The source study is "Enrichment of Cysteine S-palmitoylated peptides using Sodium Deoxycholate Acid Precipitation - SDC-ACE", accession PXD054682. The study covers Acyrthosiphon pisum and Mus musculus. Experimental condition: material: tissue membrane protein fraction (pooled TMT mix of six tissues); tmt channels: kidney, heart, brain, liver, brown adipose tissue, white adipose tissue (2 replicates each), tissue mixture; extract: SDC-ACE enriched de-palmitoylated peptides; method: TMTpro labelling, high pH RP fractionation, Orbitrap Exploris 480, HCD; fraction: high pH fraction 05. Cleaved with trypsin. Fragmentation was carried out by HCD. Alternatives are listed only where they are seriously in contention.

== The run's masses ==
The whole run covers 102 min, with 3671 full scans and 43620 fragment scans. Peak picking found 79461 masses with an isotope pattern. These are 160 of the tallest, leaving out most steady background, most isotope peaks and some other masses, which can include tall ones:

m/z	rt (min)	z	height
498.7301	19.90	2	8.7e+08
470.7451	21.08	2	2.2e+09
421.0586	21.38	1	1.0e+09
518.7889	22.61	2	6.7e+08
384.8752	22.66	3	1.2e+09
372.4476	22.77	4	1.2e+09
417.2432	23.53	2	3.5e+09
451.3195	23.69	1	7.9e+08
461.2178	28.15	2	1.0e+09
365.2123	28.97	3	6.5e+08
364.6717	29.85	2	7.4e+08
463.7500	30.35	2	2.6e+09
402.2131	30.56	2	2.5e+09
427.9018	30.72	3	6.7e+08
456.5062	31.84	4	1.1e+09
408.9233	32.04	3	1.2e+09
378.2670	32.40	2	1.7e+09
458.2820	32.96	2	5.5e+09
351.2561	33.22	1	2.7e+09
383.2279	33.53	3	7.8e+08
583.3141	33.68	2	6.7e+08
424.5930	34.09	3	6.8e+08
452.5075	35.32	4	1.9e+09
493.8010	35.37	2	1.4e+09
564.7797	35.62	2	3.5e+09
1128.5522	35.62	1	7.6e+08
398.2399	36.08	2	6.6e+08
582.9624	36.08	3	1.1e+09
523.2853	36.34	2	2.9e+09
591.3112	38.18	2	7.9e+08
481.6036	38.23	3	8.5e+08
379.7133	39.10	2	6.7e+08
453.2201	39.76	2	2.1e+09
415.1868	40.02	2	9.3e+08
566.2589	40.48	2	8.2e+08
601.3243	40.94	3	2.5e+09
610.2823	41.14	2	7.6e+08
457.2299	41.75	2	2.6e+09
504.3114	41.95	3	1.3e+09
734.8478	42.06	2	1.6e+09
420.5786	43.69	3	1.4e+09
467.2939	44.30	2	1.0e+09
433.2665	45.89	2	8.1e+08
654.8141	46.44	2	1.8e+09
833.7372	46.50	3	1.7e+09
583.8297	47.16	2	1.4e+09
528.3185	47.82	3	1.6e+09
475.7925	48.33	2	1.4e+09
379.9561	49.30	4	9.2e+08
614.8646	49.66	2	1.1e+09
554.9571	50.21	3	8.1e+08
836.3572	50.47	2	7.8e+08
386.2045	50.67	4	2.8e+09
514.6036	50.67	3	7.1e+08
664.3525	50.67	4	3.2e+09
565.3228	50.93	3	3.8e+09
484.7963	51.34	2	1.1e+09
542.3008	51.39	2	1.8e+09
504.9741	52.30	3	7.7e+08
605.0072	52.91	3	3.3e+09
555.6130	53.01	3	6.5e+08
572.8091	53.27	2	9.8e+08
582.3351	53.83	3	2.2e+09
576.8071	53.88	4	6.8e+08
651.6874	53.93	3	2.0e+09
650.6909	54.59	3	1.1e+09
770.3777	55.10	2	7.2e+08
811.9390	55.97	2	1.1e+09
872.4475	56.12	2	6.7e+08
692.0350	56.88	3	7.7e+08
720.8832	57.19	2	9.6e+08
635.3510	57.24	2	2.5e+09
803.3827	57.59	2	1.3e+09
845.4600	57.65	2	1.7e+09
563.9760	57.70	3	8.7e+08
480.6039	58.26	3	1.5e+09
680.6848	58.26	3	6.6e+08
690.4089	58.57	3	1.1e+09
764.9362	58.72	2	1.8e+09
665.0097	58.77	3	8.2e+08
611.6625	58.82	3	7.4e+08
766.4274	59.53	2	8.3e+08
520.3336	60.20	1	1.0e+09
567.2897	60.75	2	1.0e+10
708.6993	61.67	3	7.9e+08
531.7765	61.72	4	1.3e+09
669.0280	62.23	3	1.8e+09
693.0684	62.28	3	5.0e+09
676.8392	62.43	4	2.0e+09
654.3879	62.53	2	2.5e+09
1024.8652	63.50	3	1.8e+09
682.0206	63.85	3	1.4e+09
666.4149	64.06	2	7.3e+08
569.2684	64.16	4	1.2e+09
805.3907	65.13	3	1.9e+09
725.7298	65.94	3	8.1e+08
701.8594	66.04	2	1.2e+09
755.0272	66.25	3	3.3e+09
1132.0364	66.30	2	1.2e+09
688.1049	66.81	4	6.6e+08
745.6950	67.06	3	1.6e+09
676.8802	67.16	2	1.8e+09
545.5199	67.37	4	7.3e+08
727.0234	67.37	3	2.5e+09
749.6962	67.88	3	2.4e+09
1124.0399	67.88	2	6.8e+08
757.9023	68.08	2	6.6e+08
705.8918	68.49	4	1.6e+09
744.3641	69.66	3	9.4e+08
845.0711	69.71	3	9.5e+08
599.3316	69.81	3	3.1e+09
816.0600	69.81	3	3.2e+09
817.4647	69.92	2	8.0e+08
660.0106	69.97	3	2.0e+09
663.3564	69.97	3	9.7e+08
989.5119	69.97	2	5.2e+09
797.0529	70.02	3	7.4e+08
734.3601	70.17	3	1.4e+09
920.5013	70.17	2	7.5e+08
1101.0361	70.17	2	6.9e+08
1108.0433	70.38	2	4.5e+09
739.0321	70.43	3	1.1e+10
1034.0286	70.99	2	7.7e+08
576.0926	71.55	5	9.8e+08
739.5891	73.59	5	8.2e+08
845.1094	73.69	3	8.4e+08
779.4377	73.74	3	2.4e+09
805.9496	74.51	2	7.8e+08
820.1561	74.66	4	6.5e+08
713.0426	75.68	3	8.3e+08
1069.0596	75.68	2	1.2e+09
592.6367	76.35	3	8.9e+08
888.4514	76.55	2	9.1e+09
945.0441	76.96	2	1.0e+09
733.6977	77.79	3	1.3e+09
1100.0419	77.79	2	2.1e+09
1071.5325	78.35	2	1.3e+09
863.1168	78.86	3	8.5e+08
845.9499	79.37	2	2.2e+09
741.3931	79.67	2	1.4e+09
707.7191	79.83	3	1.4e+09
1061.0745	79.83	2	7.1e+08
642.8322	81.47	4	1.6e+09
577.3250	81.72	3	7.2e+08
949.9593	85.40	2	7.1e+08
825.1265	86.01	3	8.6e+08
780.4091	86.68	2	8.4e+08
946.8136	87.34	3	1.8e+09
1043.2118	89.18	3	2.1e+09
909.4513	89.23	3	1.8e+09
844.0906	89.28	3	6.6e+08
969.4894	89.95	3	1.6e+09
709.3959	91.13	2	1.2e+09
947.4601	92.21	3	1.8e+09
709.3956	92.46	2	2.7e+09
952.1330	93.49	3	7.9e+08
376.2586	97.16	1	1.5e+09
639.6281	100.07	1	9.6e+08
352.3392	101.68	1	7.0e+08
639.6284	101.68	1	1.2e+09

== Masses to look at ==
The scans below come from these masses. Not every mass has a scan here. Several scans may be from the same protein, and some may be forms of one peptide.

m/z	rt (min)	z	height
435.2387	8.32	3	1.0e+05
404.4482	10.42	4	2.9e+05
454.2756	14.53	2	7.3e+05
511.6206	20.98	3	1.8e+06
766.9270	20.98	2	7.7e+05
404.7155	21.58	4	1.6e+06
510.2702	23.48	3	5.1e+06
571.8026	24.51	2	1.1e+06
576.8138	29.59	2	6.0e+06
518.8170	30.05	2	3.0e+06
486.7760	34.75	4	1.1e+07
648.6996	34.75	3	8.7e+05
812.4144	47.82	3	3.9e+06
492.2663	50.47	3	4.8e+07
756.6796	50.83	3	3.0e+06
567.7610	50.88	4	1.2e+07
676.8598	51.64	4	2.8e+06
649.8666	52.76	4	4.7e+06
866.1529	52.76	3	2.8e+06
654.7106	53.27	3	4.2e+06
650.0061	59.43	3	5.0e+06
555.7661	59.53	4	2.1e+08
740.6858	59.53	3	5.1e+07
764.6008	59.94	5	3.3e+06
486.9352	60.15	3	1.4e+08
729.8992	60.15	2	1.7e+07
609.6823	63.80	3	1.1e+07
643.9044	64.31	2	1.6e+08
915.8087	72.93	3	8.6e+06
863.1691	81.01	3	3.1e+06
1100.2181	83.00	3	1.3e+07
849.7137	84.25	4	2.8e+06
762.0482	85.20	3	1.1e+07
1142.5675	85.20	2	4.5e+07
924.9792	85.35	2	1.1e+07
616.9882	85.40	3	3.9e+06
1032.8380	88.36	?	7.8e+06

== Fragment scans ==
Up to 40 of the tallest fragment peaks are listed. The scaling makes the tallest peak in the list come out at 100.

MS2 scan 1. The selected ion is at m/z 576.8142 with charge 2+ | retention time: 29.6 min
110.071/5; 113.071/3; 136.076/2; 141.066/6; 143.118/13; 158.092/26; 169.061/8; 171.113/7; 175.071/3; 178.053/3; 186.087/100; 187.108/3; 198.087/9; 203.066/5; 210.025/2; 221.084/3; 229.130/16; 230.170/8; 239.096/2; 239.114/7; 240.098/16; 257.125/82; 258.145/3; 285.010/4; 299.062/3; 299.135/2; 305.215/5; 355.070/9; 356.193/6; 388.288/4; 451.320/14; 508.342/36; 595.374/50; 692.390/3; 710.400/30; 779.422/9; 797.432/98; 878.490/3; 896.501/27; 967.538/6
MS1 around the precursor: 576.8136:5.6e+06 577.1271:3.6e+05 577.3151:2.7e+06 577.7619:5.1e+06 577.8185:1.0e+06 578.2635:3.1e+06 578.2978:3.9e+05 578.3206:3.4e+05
Ions assigned: b2 (186.087); y5 (797.432); b3 (257.125); y3 (595.374); y2 (508.342); y4 (710.400); y6 (896.501); a2 (158.092); a3 (229.130); b3-17 (240.098); y1 (451.320); int(AV-28) (143.118); y5-18 (779.422); b2-17 (169.061); int(AV) (171.113); b3-18 (239.114); b4 (356.193); y7 (967.538); tag ion (305.215); int(SD) (203.066); int(VS) (187.108); y4-18 (692.390); y6-18 (878.490); int(AVS) (258.145); int(SD-28) (175.071)
Best candidate: NAAVSDSGK(+304.21)
Confidence in the match: near certain
Alternatives: none in contention

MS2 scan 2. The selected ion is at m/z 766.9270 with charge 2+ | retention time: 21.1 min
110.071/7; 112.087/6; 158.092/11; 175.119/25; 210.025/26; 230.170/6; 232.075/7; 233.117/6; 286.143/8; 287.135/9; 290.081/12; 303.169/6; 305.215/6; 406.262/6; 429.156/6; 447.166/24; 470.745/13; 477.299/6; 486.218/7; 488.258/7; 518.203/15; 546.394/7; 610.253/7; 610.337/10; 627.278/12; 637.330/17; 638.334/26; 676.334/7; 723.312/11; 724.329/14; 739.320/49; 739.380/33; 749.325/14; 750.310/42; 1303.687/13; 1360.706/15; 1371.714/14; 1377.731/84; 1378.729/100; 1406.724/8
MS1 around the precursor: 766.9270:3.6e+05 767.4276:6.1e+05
Ions assigned: y1 (175.119); y1-17 (158.092); y4 (488.258); b2 (546.394); R-17 immonium (112.087); tag ion (305.215)
Best candidate: K(+304.21)IQNQEQQGR
Confidence in the match: toss-up
Alternatives: (+304.21)-KIQNQEQQGR (long shot)

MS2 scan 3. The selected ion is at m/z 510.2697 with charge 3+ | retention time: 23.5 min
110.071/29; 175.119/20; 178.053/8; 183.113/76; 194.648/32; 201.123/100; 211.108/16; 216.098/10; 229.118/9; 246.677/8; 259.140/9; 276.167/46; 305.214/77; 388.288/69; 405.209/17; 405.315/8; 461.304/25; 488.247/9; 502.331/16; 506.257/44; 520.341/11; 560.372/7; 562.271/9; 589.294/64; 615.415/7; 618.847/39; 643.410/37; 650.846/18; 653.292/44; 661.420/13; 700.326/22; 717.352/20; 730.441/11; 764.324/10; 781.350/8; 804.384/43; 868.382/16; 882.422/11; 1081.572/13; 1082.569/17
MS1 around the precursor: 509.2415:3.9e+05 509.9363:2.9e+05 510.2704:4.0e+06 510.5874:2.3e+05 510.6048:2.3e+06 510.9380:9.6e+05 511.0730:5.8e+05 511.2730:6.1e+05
Ions assigned: a2 (201.123); tag ion (305.214); y5-64 (589.294); y2 (276.167); y4 (506.257); y5 (653.292); y7-64 (804.384); y8-64(2+) (618.847); b3-18 (643.410); y6-64 (717.352); y1 (175.119); y8(2+) (650.846); y3 (405.209); b2-18 (211.108); y7 (868.382); int(K(+304.21)S-18) (502.331); b3 (661.420); int(K(+304.21)S) (520.341); b4-18 (730.441); int(SQ) (216.098); y6-17 (764.324); y2-17 (259.140); y4-18 (488.247); b2 (229.118); y6 (781.350)
Best candidate: EVK(+304.21)SQM(+15.99)TETR
Confidence in the match: near certain
Alternatives: none in contention

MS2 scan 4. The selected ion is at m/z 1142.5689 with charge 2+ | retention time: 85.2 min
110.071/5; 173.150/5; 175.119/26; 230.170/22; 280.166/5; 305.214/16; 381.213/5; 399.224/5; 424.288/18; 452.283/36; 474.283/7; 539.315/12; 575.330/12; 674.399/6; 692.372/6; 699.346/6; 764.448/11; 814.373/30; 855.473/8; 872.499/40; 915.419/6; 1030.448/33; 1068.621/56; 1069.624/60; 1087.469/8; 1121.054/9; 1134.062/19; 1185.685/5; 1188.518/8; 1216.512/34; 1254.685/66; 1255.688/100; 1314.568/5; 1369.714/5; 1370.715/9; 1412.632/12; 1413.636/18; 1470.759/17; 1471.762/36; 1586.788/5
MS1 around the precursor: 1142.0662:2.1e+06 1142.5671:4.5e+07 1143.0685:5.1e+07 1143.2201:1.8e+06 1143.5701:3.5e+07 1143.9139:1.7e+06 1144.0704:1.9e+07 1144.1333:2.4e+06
Ions assigned: y11 13C (1255.688); y11 (1254.685); y9 13C (1069.624); y9 (1068.621); y7 (872.499); b1 (452.283); b8 (1216.512); b6 (1030.448); b4 (814.373); y1 (175.119); p-17(2+) (1134.062); a1 (424.288); b10 13C (1413.636); y13 (1470.759); tag ion (305.214); b10 (1412.632); y4 (575.330); b2 (539.315); y12 13C (1370.715); y7-17 (855.473); b7 (1087.469); a8 (1188.518); y3 (474.283); y5 (674.399); b3 (699.346); b5 (915.419); y12 (1369.714); int(PTVT) (399.224)
Best candidate: (+304.21)-FSC(+57.02)DTDGEPVPTVTWLR
Confidence in the match: near certain
Alternatives: none in contention

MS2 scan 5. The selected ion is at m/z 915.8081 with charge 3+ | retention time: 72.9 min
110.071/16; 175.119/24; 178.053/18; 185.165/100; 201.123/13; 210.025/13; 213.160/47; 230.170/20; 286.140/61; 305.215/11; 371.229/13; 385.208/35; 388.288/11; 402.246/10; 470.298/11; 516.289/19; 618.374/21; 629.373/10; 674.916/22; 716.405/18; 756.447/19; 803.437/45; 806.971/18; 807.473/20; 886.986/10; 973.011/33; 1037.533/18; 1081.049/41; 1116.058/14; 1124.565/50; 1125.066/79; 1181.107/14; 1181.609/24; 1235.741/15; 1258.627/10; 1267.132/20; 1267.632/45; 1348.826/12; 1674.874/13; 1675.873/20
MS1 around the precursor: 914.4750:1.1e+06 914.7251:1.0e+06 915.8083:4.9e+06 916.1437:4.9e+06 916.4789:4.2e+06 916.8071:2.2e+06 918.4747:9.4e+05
Ions assigned: a2 (185.165); y18(2+) 13C (1125.066); int(LGD) (286.140); y18(2+) (1124.565); b2 (213.160); y21(2+) 13C (1267.632); y8 (803.437); y17(2+) (1081.049); b4 (385.208); y15(2+) (973.011); y1 (175.119); y19(2+) 13C (1181.609); y10(2+) (674.916); y9(2+) (618.374); y21(2+) (1267.132); y12(2+) 13C (807.473); y11(2+) (756.447); y5 (516.289); y16(2+) (1037.533); y7 (716.405); y12(2+) (806.971); y9 (1235.741); y19(2+) (1181.107); y18-17(2+) (1116.058); int(LS) (201.123); y10 (1348.826); tag ion (305.215); y4 (402.246); y6 (629.373); y21-17(2+) (1258.627); y13(2+) (886.986)
Best candidate: VLGDLSSEDGC(+57.02)TYLK(+304.21)SSINGVAR
Confidence in the match: near certain
Alternatives: none in contention

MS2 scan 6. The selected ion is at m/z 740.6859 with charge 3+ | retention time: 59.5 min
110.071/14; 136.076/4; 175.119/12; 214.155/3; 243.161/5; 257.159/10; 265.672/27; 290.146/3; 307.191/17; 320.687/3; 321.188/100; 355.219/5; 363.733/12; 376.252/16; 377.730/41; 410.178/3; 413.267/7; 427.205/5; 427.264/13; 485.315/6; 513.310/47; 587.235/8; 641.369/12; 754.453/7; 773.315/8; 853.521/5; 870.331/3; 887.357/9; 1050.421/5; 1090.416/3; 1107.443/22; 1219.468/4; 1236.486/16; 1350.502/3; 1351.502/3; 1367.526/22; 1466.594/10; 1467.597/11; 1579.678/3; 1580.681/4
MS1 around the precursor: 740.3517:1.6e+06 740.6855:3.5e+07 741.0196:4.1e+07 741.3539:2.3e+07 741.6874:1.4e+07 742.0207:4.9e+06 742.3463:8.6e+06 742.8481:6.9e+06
Ions assigned: b3(2+) (321.188); b2 (513.310); b4(2+) (377.730); y10 (1367.526); y8 (1107.443); b1 (376.252); y9 (1236.486); H immonium (110.071); b5(2+) (427.264); b3 (641.369); y1 (175.119); y11 13C (1467.597); y11 (1466.594); b2(2+) (257.159); y6 (887.357); y4 (587.235); y5 (773.315); b4 (754.453); a2 (485.315); y7 (1050.421); b5 (853.521); y3 (427.205); y12 13C (1580.681); Y immonium (136.076); y9-17 (1219.468); y8-17 (1090.416); y2 (290.146); y6-17 (870.331); y12 (1579.678); y3-17 (410.178); y10-17 (1350.502); y10-17 13C (1351.502)
Best candidate: (+304.21)-AHQLVMEGYNWC(+57.02)HDR
Confidence in the match: near certain
Alternatives: none in contention

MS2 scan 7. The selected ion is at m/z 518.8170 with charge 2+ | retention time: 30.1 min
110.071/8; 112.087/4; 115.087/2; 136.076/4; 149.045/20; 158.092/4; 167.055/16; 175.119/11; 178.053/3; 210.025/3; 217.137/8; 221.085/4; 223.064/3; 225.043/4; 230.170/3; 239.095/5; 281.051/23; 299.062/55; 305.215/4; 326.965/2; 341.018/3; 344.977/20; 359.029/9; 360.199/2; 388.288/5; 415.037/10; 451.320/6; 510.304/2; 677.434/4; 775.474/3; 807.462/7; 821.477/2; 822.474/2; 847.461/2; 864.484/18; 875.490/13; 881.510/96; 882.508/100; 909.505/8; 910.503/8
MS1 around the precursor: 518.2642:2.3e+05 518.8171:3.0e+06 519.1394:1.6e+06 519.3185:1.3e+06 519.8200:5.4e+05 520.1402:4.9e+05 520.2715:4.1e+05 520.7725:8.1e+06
Ions assigned: none made
Best candidate: no peptide assigned

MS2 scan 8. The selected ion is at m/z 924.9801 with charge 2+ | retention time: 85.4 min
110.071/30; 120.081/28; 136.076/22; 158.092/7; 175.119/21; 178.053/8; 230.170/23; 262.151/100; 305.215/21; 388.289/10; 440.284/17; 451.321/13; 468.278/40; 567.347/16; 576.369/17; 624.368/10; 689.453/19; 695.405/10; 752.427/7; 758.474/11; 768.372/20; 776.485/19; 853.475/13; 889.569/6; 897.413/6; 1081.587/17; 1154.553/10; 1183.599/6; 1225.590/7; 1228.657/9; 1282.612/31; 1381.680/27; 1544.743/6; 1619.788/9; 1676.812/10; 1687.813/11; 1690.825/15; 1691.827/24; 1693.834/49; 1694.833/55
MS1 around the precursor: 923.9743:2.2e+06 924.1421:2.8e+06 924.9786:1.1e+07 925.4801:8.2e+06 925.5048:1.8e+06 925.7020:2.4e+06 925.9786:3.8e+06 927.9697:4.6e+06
Ions assigned: y2 (262.151); b1 (468.278); y12 (1282.612); F immonium (120.081); y13 (1381.680); Y immonium (136.076); tag ion (305.215); y1 (175.119); y6 (768.372); a1 (440.284); b8 (1081.587); b2 (567.347); b6 (853.475); y10 (1154.553); b4 (695.405); b3 (624.368); b9 (1228.657); b5 (752.427); y1-17 (158.092); y11 (1225.590); y7 (897.413)
Best candidate: (+304.21)-YVGAGTVEFIMDSR
Confidence in the match: near certain
Alternatives: none in contention

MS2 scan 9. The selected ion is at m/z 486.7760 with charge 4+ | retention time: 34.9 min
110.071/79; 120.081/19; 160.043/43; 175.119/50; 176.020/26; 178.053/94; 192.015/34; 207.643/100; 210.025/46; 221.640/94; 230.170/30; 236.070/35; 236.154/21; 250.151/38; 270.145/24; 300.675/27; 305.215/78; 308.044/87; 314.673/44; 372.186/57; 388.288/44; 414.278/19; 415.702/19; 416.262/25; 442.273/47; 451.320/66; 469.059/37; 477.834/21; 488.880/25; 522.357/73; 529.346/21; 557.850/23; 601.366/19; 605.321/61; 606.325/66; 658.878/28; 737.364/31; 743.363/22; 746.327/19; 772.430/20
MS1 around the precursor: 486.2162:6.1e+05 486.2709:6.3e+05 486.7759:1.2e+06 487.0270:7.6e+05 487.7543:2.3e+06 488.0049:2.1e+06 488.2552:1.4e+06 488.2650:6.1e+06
Ions assigned: b1(2+) (221.640); H immonium (110.071); tag ion (305.215); y2 (522.357); y1 (451.320); b4(2+) (372.186); b1 (442.273); b3(2+) (314.673); b2(2+) (250.151); y6(2+) (658.878); y4(2+) (557.850); b4 (743.363); y3(2+) (477.834); a1 (414.278); b5(2+) (415.702); y5(2+) (601.366)
Best candidate: (+304.21)-HGEDSC(+57.02)K(+304.21)AK(+304.21)
Confidence in the match: near certain
Alternatives: none in contention

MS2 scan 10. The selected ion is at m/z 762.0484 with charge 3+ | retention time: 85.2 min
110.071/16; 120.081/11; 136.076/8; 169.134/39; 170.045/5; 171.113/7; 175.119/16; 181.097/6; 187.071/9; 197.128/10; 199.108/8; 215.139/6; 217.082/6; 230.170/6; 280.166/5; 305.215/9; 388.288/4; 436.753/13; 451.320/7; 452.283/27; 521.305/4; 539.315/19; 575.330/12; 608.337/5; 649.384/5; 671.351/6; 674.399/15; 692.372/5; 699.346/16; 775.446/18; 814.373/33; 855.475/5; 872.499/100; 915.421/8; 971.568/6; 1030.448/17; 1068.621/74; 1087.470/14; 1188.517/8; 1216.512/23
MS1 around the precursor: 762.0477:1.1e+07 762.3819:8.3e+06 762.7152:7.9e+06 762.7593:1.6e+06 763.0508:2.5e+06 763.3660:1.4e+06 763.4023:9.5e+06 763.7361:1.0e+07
Same neutral mass as scan 4, at another charge and at about the same time. The peaks in common include scan 4's b6, b7, b8, y1, y4, y5, y7 and y9.
Ions assigned: y7 (872.499); y9 (1068.621); int(PV-28) (169.134); b4 (814.373); b1 (452.283); b8 (1216.512); b2 (539.315); y6 (775.446); b6 (1030.448); b3 (699.346); y1 (175.119); y5 (674.399); b7 (1087.470); y7(2+) (436.753); y4 (575.330); F immonium (120.081); int(PV) (197.128); tag ion (305.215); int(GE) (187.071); a8 (1188.517); int(PT) (199.108); b5 (915.421); int(PT-28) (171.113); int(DT) (217.082); y8 (971.568); a3 (671.351); int(PT-18) (181.097); y7-17 (855.475); b2-18 (521.305)
Best candidate: (+304.21)-FSC(+57.02)DTDGEPVPTVTWLR
Confidence in the match: near certain
Alternatives: none in contention

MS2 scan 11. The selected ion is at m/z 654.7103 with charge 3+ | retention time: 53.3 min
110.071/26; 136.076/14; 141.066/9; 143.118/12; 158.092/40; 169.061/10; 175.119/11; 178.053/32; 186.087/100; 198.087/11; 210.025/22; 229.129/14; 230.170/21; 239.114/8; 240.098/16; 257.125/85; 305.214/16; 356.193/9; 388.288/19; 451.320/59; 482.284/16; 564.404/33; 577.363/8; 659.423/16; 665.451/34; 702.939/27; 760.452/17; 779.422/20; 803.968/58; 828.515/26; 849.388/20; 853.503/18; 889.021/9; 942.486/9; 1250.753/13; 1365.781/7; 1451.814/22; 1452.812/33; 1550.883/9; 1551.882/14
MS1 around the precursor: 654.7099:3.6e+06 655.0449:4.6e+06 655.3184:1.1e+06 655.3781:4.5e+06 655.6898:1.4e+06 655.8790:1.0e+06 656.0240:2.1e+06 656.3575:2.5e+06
Relative to scan 1, this peptide measures about 809.50 Da heavier. Recurring here: scan 1's b2, b3, b4 and y1.
Ions assigned: b2 (186.087); b3 (257.125); y1 (451.320); y9(2+) (803.968); a2 (158.092); y3 (665.451); y2 (564.404); y7(2+) (702.939); y4 (828.515); y10(2+) (853.503); y8(2+) (760.452); tag ion (305.214); y6(2+) (659.423); b3-17 (240.098); Y immonium (136.076); a3 (229.129); b2-17 (169.061); y11(2+) (889.021); b4 (356.193); int(SGK(+304.21)) (577.363); b3-18 (239.114)
Best candidate: NAAVSDSGK(+304.21)YTIK(+304.21)
Confidence in the match: near certain
Alternatives: none in contention

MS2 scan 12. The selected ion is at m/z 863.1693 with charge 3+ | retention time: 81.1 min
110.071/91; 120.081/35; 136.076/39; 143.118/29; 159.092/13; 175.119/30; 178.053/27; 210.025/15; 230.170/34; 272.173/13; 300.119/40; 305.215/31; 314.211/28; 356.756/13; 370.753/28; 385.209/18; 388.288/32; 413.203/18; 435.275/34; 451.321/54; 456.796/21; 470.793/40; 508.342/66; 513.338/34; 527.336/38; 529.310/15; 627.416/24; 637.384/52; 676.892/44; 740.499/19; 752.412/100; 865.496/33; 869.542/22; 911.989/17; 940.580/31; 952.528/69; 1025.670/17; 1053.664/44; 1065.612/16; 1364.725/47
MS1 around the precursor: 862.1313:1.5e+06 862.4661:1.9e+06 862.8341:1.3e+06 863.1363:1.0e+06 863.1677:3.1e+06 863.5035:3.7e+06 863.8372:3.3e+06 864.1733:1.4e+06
Ions assigned: y4 (752.412); y6 (952.528); y2 (508.342); y1 (451.321); y3 (637.384); y10 (1364.725); int(PSD) (300.119); y5 (865.496); tag ion (305.215); int(PPK(+304.21)IEA) (940.580); a2 (143.118); int(PPK(+304.21)) (627.416); int(PPK(+304.21)IE) (869.542); int(IPPK(+304.21)) (740.499); int(LPSD) (413.203); y7 (1065.612)
Best candidate: GIPPK(+304.21)IEALPSDISIDEGK(+304.21)
Confidence in the match: very likely
Alternatives: none in contention

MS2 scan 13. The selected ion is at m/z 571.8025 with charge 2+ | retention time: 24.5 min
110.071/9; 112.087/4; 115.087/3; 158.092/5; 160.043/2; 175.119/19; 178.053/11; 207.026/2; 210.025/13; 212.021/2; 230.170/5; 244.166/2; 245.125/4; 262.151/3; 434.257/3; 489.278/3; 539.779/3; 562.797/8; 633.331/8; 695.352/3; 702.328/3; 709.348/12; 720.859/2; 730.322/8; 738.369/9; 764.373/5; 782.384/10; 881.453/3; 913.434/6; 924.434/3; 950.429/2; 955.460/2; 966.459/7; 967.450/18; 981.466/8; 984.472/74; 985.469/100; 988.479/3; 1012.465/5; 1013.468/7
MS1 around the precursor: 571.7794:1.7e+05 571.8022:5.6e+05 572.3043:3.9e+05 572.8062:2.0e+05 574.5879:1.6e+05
Ions assigned: y1 (175.119); y7 (709.348); b5 (782.384); p-18(2+) (562.797); b5-18 (764.373); y1-17 (158.092); y2-17 (245.125); R-17 immonium (112.087); b6 (881.453); b4 (695.352); b1 (434.257); y2 (262.151)
Best candidate: (+304.21)-ESSSSVSR
Confidence in the match: near certain
Alternatives: none in contention

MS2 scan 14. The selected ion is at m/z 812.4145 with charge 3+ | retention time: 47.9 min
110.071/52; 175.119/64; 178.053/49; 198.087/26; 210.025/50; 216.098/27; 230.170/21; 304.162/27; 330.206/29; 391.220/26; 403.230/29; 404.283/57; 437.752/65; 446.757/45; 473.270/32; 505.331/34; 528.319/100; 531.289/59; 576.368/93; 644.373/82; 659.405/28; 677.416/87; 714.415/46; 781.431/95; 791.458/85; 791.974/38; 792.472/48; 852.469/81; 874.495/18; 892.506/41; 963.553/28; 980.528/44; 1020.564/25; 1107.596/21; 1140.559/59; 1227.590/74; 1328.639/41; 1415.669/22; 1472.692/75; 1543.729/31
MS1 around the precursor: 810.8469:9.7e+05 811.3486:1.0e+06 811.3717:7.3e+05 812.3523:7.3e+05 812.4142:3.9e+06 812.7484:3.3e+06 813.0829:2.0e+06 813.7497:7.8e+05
Ions assigned: y6 (781.431); b3 (576.368); b4 (677.416); b5 (791.458); y5 (644.373); y7 (852.469); y13 (1472.692); y10 (1227.590); y1 (175.119); y4 (531.289); y9 (1140.559); b1 (404.283); H immonium (110.071); y8 (980.528); b6 (892.506); y11 (1328.639); b2 (505.331); y14 (1543.729); y3 (403.230); b4-18 (659.405); y2 (304.162); int(TN) (216.098); y6(2+) (391.220); int(TN-18) (198.087); b8 (1020.564); y12 (1415.669); b9 (1107.596); b6-18 (874.495)
Best candidate: (+304.21)-VTATNTAGSTSC(+57.02)QAHLQVER
Confidence in the match: near certain
Alternatives: none in contention

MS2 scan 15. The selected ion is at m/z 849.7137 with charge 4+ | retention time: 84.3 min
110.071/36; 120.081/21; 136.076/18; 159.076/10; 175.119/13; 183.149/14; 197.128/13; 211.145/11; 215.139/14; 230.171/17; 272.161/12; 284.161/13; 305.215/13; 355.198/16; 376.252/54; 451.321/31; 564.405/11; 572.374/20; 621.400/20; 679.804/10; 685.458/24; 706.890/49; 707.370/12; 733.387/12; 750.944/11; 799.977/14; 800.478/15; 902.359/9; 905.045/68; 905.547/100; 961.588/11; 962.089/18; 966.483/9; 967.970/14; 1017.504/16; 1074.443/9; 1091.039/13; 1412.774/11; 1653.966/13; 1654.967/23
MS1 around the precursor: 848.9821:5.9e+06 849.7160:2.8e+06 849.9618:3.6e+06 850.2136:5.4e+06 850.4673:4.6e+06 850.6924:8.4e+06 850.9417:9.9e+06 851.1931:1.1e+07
Ions assigned: y13(2+) 13C (905.547); y13(2+) (905.045); H immonium (110.071); y1 (451.321); F immonium (120.081); y8(2+) (621.400); y14(2+) 13C (962.089); y11(2+) 13C (800.478); y11(2+) (799.977); tag ion (305.215); int(ASL) (272.161); y14(2+) (961.588); y2 (564.405); b10 (1074.443); b8 (902.359)
Best candidate: NFHGQC(+57.02)SATASLTVLPLVEEPPREVVLK(+304.21)
Confidence in the match: very likely
Alternatives: none in contention

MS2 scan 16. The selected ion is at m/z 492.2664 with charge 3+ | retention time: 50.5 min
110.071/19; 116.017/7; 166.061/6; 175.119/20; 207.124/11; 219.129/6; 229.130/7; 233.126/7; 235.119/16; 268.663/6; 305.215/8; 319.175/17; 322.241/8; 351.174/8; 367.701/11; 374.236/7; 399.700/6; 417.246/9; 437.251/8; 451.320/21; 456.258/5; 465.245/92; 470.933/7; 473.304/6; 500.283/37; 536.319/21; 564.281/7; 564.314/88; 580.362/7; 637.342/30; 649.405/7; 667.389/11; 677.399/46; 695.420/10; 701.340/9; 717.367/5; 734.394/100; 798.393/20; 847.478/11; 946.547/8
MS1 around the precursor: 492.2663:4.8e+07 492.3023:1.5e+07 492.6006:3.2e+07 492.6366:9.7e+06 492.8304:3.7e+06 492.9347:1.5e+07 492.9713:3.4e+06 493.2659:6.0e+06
Ions assigned: y6-64 (734.394); b1 (465.245); b2 (564.314); b3 (677.399); y4-64 (500.283); y5-64 (637.342); a2 (536.319); y6 (798.393); y1 (175.119); H immonium (110.071); y5-64(2+) (319.175); int(PH) (235.119); y6-64(2+) (367.701); int(PH-28) (207.124); y7-64 (847.478); y3 (417.246); y5 (701.340); y8-64 (946.547); a1 (437.251); tag ion (305.215); y5(2+) (351.174); y4 (564.281); p-64(3+) (470.933); a3 (649.405); y6(2+) (399.700); b5(2+) (456.258)
Best candidate: (+304.21)-C(+57.02)VLPHM(+15.99)IER
Confidence in the match: near certain
Alternatives: none in contention

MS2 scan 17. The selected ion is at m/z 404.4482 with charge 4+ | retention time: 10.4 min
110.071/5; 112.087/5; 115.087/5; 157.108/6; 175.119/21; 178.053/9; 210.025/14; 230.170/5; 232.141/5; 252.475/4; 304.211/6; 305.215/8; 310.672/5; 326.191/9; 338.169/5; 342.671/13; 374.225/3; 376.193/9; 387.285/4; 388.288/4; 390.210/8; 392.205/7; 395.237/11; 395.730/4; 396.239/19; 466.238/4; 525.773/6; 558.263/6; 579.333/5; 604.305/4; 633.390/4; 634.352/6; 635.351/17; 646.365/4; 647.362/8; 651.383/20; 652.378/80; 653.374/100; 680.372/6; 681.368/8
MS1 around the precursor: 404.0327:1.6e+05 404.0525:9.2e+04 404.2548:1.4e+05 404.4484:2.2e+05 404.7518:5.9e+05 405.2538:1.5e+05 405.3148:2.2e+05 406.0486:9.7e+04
Ions assigned: y1 (175.119); b5(2+) (342.671); y3 (390.210); b6(2+) (392.205); y5-17 (558.263); y1-18 (157.108); H immonium (110.071); R-17 immonium (112.087)
Best candidate: M(+15.99)RSHRVPC(+57.02)GQNTR
Confidence in the match: likely
Alternatives: none in contention

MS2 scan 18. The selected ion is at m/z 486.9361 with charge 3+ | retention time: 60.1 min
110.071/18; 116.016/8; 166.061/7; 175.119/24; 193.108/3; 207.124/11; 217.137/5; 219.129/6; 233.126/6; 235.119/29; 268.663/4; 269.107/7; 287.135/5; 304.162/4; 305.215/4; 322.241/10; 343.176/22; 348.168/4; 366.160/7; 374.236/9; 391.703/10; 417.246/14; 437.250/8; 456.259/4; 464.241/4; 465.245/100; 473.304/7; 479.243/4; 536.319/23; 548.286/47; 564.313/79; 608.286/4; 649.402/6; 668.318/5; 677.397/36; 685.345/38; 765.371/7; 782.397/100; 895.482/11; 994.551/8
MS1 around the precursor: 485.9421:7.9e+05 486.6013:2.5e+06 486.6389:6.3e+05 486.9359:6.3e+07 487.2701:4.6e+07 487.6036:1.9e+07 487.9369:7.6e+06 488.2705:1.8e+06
Compared with scan 16, this peptide measures about 15.99 Da lighter. Recurring here: that scan's b1, b2, b3, b5(2+), y1 and y3. Shifted by that mass, divided by the ion's charge: that scan's y4 to 548.286, y5 to 685.345, y5(2+) to 343.176, y6 to 782.397, y6(2+) to 391.703.
Ions assigned: b1 (465.245); y6 (782.397); b2 (564.313); y4 (548.286); y5 (685.345); b3 (677.397); int(PH) (235.119); y1 (175.119); a2 (536.319); y5(2+) (343.176); H immonium (110.071); y3 (417.246); int(PH-28) (207.124); y7 (895.482); y6(2+) (391.703); a1 (437.250); y8 (994.551); int(PHM) (366.160); int(HM) (269.107); y6-17 (765.371); a3 (649.402); y5-17 (668.318); y2-17 (287.135); y2 (304.162); int(LPHM) (479.243); b5(2+) (456.259); tag ion (305.215); int(PHMIE) (608.286)
Best candidate: (+304.21)-C(+57.02)VLPHMIER
Confidence in the match: near certain
Alternatives: none in contention

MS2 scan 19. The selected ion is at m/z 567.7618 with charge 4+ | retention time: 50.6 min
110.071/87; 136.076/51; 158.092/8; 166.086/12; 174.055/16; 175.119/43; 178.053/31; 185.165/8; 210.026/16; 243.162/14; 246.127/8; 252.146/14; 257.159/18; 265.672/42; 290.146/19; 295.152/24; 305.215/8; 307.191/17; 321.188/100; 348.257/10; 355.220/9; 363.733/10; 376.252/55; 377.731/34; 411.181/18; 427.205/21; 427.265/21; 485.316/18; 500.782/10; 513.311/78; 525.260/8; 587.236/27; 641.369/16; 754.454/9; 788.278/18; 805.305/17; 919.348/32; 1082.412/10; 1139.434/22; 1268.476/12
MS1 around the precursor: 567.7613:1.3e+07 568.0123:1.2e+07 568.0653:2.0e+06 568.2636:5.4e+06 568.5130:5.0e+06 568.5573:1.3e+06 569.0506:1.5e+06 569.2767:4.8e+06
Compared with scan 6, this peptide measures about 47.98 Da heavier. Shared peaks include scan 6's b3(2+), b4, b4(2+), b5(2+), y1, y2, y3 and y4.
Ions assigned: b3(2+) (321.188); H immonium (110.071); b2 (513.311); b1 (376.252); Y immonium (136.076); y1 (175.119); b4(2+) (377.731); y6 (919.348); y4 (587.236); y8 (1139.434); y3 (427.205); b5(2+) (427.265); y2 (290.146); y5-17 (788.278); a2 (485.316); b2(2+) (257.159); y5 (805.305); b3 (641.369); y9 (1268.476); a1 (348.257); y7 (1082.412); b6(2+) (500.782); b4 (754.454); tag ion (305.215); y1-17 (158.092)
Best candidate: (+304.21)-AHQLVM(+15.99)EGYNW(+31.99)C(+57.02)HDR
Confidence in the match: very likely
Alternatives: none in contention

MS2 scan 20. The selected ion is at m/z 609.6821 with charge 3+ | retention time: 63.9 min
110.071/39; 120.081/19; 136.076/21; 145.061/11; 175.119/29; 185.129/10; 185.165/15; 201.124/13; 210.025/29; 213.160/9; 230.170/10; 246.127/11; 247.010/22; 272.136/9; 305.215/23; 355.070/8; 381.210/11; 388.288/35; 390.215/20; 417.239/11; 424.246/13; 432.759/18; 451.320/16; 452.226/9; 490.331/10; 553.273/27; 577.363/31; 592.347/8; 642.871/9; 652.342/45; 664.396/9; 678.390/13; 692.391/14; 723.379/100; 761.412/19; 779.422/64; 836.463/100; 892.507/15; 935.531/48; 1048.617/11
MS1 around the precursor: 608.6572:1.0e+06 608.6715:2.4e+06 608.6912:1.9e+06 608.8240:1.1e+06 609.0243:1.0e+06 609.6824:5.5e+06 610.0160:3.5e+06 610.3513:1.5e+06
Ions assigned: y7 (836.463); y6 (723.379); b5 (779.422); y8 (935.531); y5 (652.342); b3 (577.363); y1 (175.119); y4 (553.273); tag ion (305.215); Y immonium (136.076); b5(2+) (390.215); b5-18 (761.412); b6 (892.507); int(IV-28) (185.165); int(GK(+304.21)SD) (692.391); int(VT) (201.124); b5-18(2+) (381.210); b2 (145.061); y9 (1048.617); int(GK(+304.21)) (490.331); int(IA) (185.129); b4 (664.396); y2-17 (272.136); int(IV) (213.160); y3 (452.226)
Best candidate: SGK(+304.21)SDIVIAVTYNR
Confidence in the match: near certain
Alternatives: none in contention

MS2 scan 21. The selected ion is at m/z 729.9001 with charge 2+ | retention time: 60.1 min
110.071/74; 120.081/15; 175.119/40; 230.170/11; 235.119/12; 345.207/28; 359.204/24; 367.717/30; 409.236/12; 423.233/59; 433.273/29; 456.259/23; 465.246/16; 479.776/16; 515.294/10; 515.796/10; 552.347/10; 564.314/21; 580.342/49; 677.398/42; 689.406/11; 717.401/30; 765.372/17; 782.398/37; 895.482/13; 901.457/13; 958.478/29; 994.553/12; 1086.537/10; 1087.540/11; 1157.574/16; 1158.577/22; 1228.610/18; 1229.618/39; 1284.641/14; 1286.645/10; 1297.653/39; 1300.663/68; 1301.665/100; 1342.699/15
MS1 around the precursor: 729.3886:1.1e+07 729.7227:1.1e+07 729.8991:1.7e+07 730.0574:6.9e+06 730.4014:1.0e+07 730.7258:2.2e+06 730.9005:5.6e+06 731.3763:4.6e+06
Same neutral mass as scan 18, in a different charge state and at about the same time. The peaks in common include scan 18's b1, b2, b3, b5(2+), y1, y6, y7 and y8.
Ions assigned: H immonium (110.071); b3 (677.398); y1 (175.119); y6 (782.398); b5(2+) (456.259); b2 (564.314); y6-17 (765.372); b1 (465.246); y7 (895.482); y8 (994.553)
Best candidate: (+304.21)-C(+57.02)VLPHMIER
Confidence in the match: near certain
Alternatives: none in contention
Likely also present: (+304.21)-QFHQLAAQGPQEC(+57.02)LVR [z=3] - b2 (580.342); b3 (717.401); y7 (901.457); y8 (958.478); y9 (1086.537); y10 (1157.574); y11 (1228.610)

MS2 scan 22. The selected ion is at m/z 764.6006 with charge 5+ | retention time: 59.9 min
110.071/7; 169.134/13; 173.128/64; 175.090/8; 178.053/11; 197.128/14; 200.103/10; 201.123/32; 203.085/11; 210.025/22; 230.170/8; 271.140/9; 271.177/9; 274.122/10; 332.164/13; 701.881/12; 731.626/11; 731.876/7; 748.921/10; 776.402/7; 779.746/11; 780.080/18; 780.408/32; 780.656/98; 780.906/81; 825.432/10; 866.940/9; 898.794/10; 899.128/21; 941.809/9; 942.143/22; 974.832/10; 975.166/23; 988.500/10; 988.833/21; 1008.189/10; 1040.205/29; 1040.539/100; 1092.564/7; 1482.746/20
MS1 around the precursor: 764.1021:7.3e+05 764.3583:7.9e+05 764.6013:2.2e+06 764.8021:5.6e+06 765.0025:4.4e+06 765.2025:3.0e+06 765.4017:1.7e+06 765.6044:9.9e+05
Ions assigned: y22(3+) 13C (1040.539); a2 (173.128); b9-18 (780.408); b2 (201.123); y22(3+) (1040.205); y20(3+) 13C (975.166); y19(3+) 13C (942.143); y18(3+) 13C (899.128); b15 (1482.746); y15(3+) 13C (780.080); b3 (332.164); y9(2+) (701.881); y15(3+) (779.746); y18(3+) (898.794); int(AAG) (200.103); y20(3+) (974.832); y16(3+) (825.432); int(MAA) (274.122); y12(2+) (866.940); y19(3+) (941.809); int(AAAG) (271.140); H immonium (110.071)
Best candidate: SIMAAAGVPVVEGYHGK(+304.21)DQSDQC(+57.02)LREHAGK(+304.21)
Confidence in the match: very likely
Alternatives: none in contention

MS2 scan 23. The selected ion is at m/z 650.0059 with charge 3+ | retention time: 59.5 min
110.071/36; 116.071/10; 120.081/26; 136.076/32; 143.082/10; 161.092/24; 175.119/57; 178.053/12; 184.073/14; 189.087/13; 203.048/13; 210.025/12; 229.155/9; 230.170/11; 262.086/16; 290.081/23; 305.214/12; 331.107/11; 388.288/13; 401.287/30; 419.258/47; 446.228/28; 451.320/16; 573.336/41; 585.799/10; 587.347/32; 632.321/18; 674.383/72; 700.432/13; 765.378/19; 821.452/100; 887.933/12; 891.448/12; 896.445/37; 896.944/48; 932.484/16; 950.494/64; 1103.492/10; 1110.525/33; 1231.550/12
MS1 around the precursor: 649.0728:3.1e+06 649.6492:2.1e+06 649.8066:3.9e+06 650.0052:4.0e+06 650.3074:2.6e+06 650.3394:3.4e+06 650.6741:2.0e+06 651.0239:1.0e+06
Ions assigned: y1 (175.119); b1 (419.258); b3 (587.347); Y immonium (136.076); y6(2+) (446.228); F immonium (120.081); y12(2+) (765.378); b4 (700.432); tag ion (305.214); y6 (891.448); y9-17 (1231.550); y8-17 (1103.492)
Best candidate: (+304.21)-NPAIQNDFSYYRR
Confidence in the match: very likely
Alternatives: none in contention

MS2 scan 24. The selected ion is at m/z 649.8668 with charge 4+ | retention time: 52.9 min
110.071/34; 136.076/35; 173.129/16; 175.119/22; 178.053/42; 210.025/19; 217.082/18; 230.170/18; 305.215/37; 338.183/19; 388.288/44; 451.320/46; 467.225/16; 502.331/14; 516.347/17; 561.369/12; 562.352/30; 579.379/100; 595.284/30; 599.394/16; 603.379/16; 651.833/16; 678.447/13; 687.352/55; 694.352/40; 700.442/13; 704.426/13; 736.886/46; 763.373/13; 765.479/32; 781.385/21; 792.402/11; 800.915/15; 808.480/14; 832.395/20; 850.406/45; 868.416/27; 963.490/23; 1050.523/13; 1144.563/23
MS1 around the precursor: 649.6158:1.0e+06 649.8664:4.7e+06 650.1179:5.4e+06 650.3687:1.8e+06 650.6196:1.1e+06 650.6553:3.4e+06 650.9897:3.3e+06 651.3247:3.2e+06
Ions assigned: y2 (579.379); y1 (451.320); b8-18 (850.406); b6 (694.352); tag ion (305.215); H immonium (110.071); y4 (765.479); y2-17 (562.352); b5 (595.284); b8 (868.416); b9-18 (963.490); b7 (781.385); b3 (338.183); int(SE) (217.082); b4 (467.225); y5(2+) (599.394); a2 (173.129); y9(2+) (808.480); b7-18 (763.373); y3 (678.447); b10-18 (1050.523); y7(2+) (700.442); y2-18 (561.369)
Best candidate: SIHEQVSSISETTK(+304.21)SVQK(+304.21)
Confidence in the match: near certain
Alternatives: none in contention

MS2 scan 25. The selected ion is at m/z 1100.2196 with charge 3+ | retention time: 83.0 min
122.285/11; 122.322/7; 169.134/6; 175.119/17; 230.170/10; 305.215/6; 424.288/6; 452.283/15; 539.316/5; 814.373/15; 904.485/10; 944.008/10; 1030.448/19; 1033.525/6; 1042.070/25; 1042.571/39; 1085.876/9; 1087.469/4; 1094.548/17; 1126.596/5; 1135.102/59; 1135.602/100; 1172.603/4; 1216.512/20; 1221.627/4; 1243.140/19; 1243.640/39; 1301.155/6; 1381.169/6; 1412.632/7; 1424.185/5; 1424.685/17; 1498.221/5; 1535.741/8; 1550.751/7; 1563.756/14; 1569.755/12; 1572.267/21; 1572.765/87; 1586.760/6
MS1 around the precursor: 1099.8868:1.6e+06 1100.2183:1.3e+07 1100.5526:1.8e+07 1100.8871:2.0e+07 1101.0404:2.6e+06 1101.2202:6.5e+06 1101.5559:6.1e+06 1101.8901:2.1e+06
Against scan 10, the neutral mass is about 1014.51 Da heavier. The peaks in common include scan 10's b1, b2, b4, b6, b7, b8 and y1. Shifted by that mass, divided by the ion's charge: scan 10's y7(2+) to 944.008 (y17(2+) here).
Ions assigned: y21(2+) 13C (1135.602); y21(2+) (1135.102); y19(2+) 13C (1042.571); y23(2+) 13C (1243.640); y19(2+) (1042.070); b8 (1216.512); y23(2+) (1243.140); b6 (1030.448); p-17(3+) (1094.548); y1 (175.119); b23-17(2+) (1424.685); b4 (814.373); b1 (452.283); y9 (904.485); y17(2+) (944.008); b10 (1412.632); y10 (1033.525); tag ion (305.215); b22-17(2+) (1381.169); a1 (424.288); b2 (539.316); y26(2+) (1424.185); y21-17(2+) (1126.596); y11-17 (1172.603); b7 (1087.469)
Best candidate: (+304.21)-FSC(+57.02)DTDGEPVPTVTWLREGQVVSTSAR
Confidence in the match: very likely
Alternatives: none in contention

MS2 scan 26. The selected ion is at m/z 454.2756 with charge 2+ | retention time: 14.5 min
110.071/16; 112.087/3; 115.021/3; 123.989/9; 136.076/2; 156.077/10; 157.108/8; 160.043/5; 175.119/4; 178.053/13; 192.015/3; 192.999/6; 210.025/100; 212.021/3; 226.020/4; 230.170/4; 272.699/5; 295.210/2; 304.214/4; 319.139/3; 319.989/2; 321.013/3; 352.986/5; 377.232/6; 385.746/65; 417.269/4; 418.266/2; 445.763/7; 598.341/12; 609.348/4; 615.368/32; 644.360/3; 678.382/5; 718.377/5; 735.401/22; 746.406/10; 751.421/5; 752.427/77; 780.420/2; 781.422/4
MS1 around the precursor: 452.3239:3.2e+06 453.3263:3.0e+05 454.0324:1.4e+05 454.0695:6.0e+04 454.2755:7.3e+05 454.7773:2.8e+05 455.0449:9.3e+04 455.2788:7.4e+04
Ions assigned: none made
Best candidate: no peptide assigned

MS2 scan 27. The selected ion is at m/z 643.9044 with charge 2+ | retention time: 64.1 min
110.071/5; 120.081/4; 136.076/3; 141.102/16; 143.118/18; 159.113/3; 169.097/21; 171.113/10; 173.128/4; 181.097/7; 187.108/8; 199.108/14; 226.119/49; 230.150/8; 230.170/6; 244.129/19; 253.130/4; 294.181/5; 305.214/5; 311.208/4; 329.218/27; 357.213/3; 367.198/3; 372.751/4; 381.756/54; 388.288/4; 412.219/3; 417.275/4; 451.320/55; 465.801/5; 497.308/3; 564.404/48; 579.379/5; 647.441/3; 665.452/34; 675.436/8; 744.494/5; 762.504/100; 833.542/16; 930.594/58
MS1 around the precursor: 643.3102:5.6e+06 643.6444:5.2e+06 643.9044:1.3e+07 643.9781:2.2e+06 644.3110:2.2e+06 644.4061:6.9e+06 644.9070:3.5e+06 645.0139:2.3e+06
Ions assigned: y4 (762.504); y6 (930.594); y1 (451.320); b3-18 (226.119); y2 (564.404); y3 (665.452); a4 (329.218); b2-18 (169.097); b3 (244.129); int(GI-28) (143.118); y5 (833.542); int(PT) (199.108); int(GI) (171.113); b2 (187.108); int(PT-18) (181.097); tag ion (305.214); y4-18 (744.494); y6(2+) (465.801); y5(2+) (417.275); b4 (357.213); a2 (159.113); y3-18 (647.441); int(PAPT) (367.198)
Best candidate: VSGIPAPTLK(+304.21)
Confidence in the match: near certain
Alternatives: none in contention

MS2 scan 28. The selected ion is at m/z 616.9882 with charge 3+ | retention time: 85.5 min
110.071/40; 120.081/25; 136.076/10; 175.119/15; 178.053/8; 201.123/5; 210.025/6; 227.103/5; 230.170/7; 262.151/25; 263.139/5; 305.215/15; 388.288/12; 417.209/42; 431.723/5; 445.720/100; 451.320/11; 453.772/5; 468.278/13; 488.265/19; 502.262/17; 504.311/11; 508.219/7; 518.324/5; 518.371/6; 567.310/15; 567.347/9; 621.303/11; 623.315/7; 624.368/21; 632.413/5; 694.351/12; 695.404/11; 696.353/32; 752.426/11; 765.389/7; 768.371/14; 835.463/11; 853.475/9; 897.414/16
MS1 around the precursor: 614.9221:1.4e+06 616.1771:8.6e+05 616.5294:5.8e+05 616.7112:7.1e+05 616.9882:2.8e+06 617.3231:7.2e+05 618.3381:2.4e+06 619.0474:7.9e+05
The same neutral mass as scan 8, in a different charge state and at about the same time. Shared peaks include scan 8's b3, b4, b5, b6, y1, y2, y6 and y7.
Ions assigned: y2 (262.151); F immonium (120.081); b3 (624.368); y7 (897.414); tag ion (305.215); y1 (175.119); y6 (768.371); b1 (468.278); b5 (752.426); b4 (695.404); b6-18 (835.463); y5 (621.303); Y immonium (136.076); b6 (853.475); b2 (567.347); y4 (508.219)
Best candidate: (+304.21)-YVGAGTVEFIMDSR
Confidence in the match: near certain
Alternatives: none in contention

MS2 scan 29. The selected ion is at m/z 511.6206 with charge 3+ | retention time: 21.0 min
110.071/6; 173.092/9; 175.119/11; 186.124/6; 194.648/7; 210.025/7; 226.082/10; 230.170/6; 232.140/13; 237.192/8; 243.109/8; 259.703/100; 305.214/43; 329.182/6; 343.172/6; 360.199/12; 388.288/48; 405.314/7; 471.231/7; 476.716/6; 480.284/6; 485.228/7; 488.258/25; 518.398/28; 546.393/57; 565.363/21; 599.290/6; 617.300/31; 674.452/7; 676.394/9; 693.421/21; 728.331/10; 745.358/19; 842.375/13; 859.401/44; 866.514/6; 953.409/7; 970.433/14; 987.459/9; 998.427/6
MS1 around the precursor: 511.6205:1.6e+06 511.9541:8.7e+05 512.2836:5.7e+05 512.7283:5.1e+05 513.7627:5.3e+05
Ions assigned: b2 (546.393); y7 (859.401); tag ion (305.214); y5 (617.300); a2 (518.398); y4 (488.258); y6 (745.358); y8-17 (970.433); y7-17 (842.375); y2 (232.140); y3 (360.199); y1 (175.119); y6-17 (728.331); y8 (987.459); int(QN) (243.109); b3 (674.452); y4-17 (471.231); y8-18(2+) (485.228); a1 (405.314); y5-18 (599.290); y3-17 (343.172)
Best candidate: K(+304.21)IQNQEQQGR
Confidence in the match: very likely
Alternatives: (+304.21)-KIQNQEQQGR (long shot)

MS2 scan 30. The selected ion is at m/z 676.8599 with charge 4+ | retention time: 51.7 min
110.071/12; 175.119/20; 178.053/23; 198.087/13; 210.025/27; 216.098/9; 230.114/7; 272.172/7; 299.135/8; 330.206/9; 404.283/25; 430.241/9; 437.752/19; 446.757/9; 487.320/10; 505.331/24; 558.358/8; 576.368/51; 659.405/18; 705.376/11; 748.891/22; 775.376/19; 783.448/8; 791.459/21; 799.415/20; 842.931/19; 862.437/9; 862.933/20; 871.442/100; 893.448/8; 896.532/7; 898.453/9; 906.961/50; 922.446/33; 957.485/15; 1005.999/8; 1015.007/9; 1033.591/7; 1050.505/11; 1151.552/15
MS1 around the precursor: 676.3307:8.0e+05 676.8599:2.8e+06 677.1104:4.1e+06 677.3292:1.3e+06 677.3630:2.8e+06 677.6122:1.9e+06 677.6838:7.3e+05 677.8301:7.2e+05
Relative to scan 14, this peptide measures about 269.19 Da heavier. The peaks in common include that scan's b1, b2, b3, b5 and y1.
Ions assigned: y15(2+) (871.442); b3 (576.368); y16(2+) (906.961); b1 (404.283); b2 (505.331); y12(2+) (748.891); b5 (791.459); y13(2+) (799.415); y15-17(2+) (862.933); y1 (175.119); y14(2+) (842.931); b4-18 (659.405); y17(2+) (957.485); int(TN-18) (198.087); H immonium (110.071); y11(2+) (705.376); b2-18 (487.320); int(TN) (216.098); y16-17(2+) (898.453); y15-18(2+) (862.437); y6-17 (783.448); b3-18 (558.358); y18-17(2+) (1005.999); y8-17 (1033.591); int(TAG) (230.114); y7-17 (896.532)
Best candidate: (+304.21)-VTATNTAGSTSC(+57.02)QAHLQVERLR
Confidence in the match: near certain
Alternatives: none in contention

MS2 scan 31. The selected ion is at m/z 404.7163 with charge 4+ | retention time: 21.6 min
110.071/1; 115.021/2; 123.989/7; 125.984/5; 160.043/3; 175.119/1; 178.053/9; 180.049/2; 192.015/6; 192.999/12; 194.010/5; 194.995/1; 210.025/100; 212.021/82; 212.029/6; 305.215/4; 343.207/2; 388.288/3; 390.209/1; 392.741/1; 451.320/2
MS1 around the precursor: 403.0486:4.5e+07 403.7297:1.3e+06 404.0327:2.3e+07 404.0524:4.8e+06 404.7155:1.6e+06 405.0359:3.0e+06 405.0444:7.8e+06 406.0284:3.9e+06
Ions assigned: tag ion (305.215); b3(2+) (343.207); y1 (175.119); b4(2+) (392.741); y3 (390.209); H immonium (110.071)
Best candidate: (+304.21)-SHRVPC(+57.02)GQNTR
Confidence in the match: very likely
Alternatives: none in contention

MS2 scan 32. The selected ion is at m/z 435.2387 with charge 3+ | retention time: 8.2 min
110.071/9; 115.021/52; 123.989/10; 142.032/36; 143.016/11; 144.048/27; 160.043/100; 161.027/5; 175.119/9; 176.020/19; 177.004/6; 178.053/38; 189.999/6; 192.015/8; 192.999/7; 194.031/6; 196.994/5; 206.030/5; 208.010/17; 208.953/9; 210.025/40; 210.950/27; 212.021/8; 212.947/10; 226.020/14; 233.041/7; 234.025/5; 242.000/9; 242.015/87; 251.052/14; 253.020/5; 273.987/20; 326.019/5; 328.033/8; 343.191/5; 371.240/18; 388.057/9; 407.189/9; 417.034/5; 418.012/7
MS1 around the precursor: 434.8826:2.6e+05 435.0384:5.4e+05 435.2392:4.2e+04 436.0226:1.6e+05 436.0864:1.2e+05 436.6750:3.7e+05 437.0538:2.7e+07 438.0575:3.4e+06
Ions assigned: none made
Best candidate: no peptide assigned

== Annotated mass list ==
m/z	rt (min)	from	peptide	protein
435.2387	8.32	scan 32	unassigned	-
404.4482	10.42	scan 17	M(+15.99)RSHRVPC(+57.02)GQNTR (uncertain)	Ttn, if the peptide is right
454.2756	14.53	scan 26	unassigned	-
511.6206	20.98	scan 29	K(+304.21)IQNQEQQGR (site uncertain)	Ttn
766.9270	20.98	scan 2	K(+304.21)IQNQEQQGR (uncertain)	Ttn, if the peptide is right
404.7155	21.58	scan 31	(+304.21)-SHRVPC(+57.02)GQNTR	Ttn
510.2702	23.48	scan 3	EVK(+304.21)SQM(+15.99)TETR	Ttn
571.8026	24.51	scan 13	(+304.21)-ESSSSVSR	Ttn
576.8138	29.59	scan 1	NAAVSDSGK(+304.21)	Ttn
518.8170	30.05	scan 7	unassigned	-
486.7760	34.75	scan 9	(+304.21)-HGEDSC(+57.02)K(+304.21)AK(+304.21)	Ttn
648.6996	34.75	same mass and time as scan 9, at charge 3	(+304.21)-HGEDSC(+57.02)K(+304.21)AK(+304.21)	Ttn
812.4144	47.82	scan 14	(+304.21)-VTATNTAGSTSC(+57.02)QAHLQVER	Ttn
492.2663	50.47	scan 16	(+304.21)-C(+57.02)VLPHM(+15.99)IER	Dhrs7
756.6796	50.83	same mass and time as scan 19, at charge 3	(+304.21)-AHQLVM(+15.99)EGYNW(+31.99)C(+57.02)HDR	Ppp2ca (or a close relative)
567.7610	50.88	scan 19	(+304.21)-AHQLVM(+15.99)EGYNW(+31.99)C(+57.02)HDR	Ppp2ca (or a close relative)
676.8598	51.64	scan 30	(+304.21)-VTATNTAGSTSC(+57.02)QAHLQVERLR	Ttn
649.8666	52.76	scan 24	SIHEQVSSISETTK(+304.21)SVQK(+304.21)	Ttn
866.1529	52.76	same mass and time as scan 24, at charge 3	SIHEQVSSISETTK(+304.21)SVQK(+304.21)	Ttn
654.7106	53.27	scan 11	NAAVSDSGK(+304.21)YTIK(+304.21)	Ttn
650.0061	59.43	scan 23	(+304.21)-NPAIQNDFSYYRR	Cyria (or a close relative)
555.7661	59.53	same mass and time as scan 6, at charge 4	(+304.21)-AHQLVMEGYNWC(+57.02)HDR	Ppp2ca (or a close relative)
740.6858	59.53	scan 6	(+304.21)-AHQLVMEGYNWC(+57.02)HDR	Ppp2ca (or a close relative)
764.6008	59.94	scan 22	SIMAAAGVPVVEGYHGK(+304.21)DQSDQC(+57.02)LREHAGK(+304.21)	Mccc1
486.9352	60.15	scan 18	(+304.21)-C(+57.02)VLPHMIER	Dhrs7
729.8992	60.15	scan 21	(+304.21)-C(+57.02)VLPHMIER	Dhrs7
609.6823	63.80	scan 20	SGK(+304.21)SDIVIAVTYNR	Mccc1
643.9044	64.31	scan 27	VSGIPAPTLK(+304.21)	Ttn
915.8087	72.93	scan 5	VLGDLSSEDGC(+57.02)TYLK(+304.21)SSINGVAR	Mccc1
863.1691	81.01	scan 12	GIPPK(+304.21)IEALPSDISIDEGK(+304.21)	Ttn
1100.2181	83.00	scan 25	(+304.21)-FSC(+57.02)DTDGEPVPTVTWLREGQVVSTSAR	Ttn
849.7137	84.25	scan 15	NFHGQC(+57.02)SATASLTVLPLVEEPPREVVLK(+304.21)	Ttn
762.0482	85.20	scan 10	(+304.21)-FSC(+57.02)DTDGEPVPTVTWLR	Ttn
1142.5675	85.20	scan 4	(+304.21)-FSC(+57.02)DTDGEPVPTVTWLR	Ttn
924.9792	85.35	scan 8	(+304.21)-YVGAGTVEFIMDSR	Mccc1
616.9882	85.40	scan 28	(+304.21)-YVGAGTVEFIMDSR	Mccc1
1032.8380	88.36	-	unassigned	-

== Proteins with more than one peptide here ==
- Scans 1, 3, 4, 9, 10, 11, 12, 13, 14, 15, 24, 25, 27, 29, 30 and 31: 15 peptides of Titin (Ttn, A2ASS6). These scans cover residues 33559-33567, 33606-33615, 33656-33677, 34049-34056, 34171-34181, 34302-34311, 34369-34395, 34602-34619, 34984-34996, 34999-35026, 35115-35133 and 35157-35166 of its 35213 residues. Scans 2 and 17 may belong here too.
- Scans 5, 8, 20, 22 and 28: 4 peptides of Methylcrotonoyl-CoA carboxylase subunit alpha, mitochondrial (Mccc1, Q99MR8). These scans cover residues 164-193, 311-324, 553-566 and 581-603 of its 717 residues.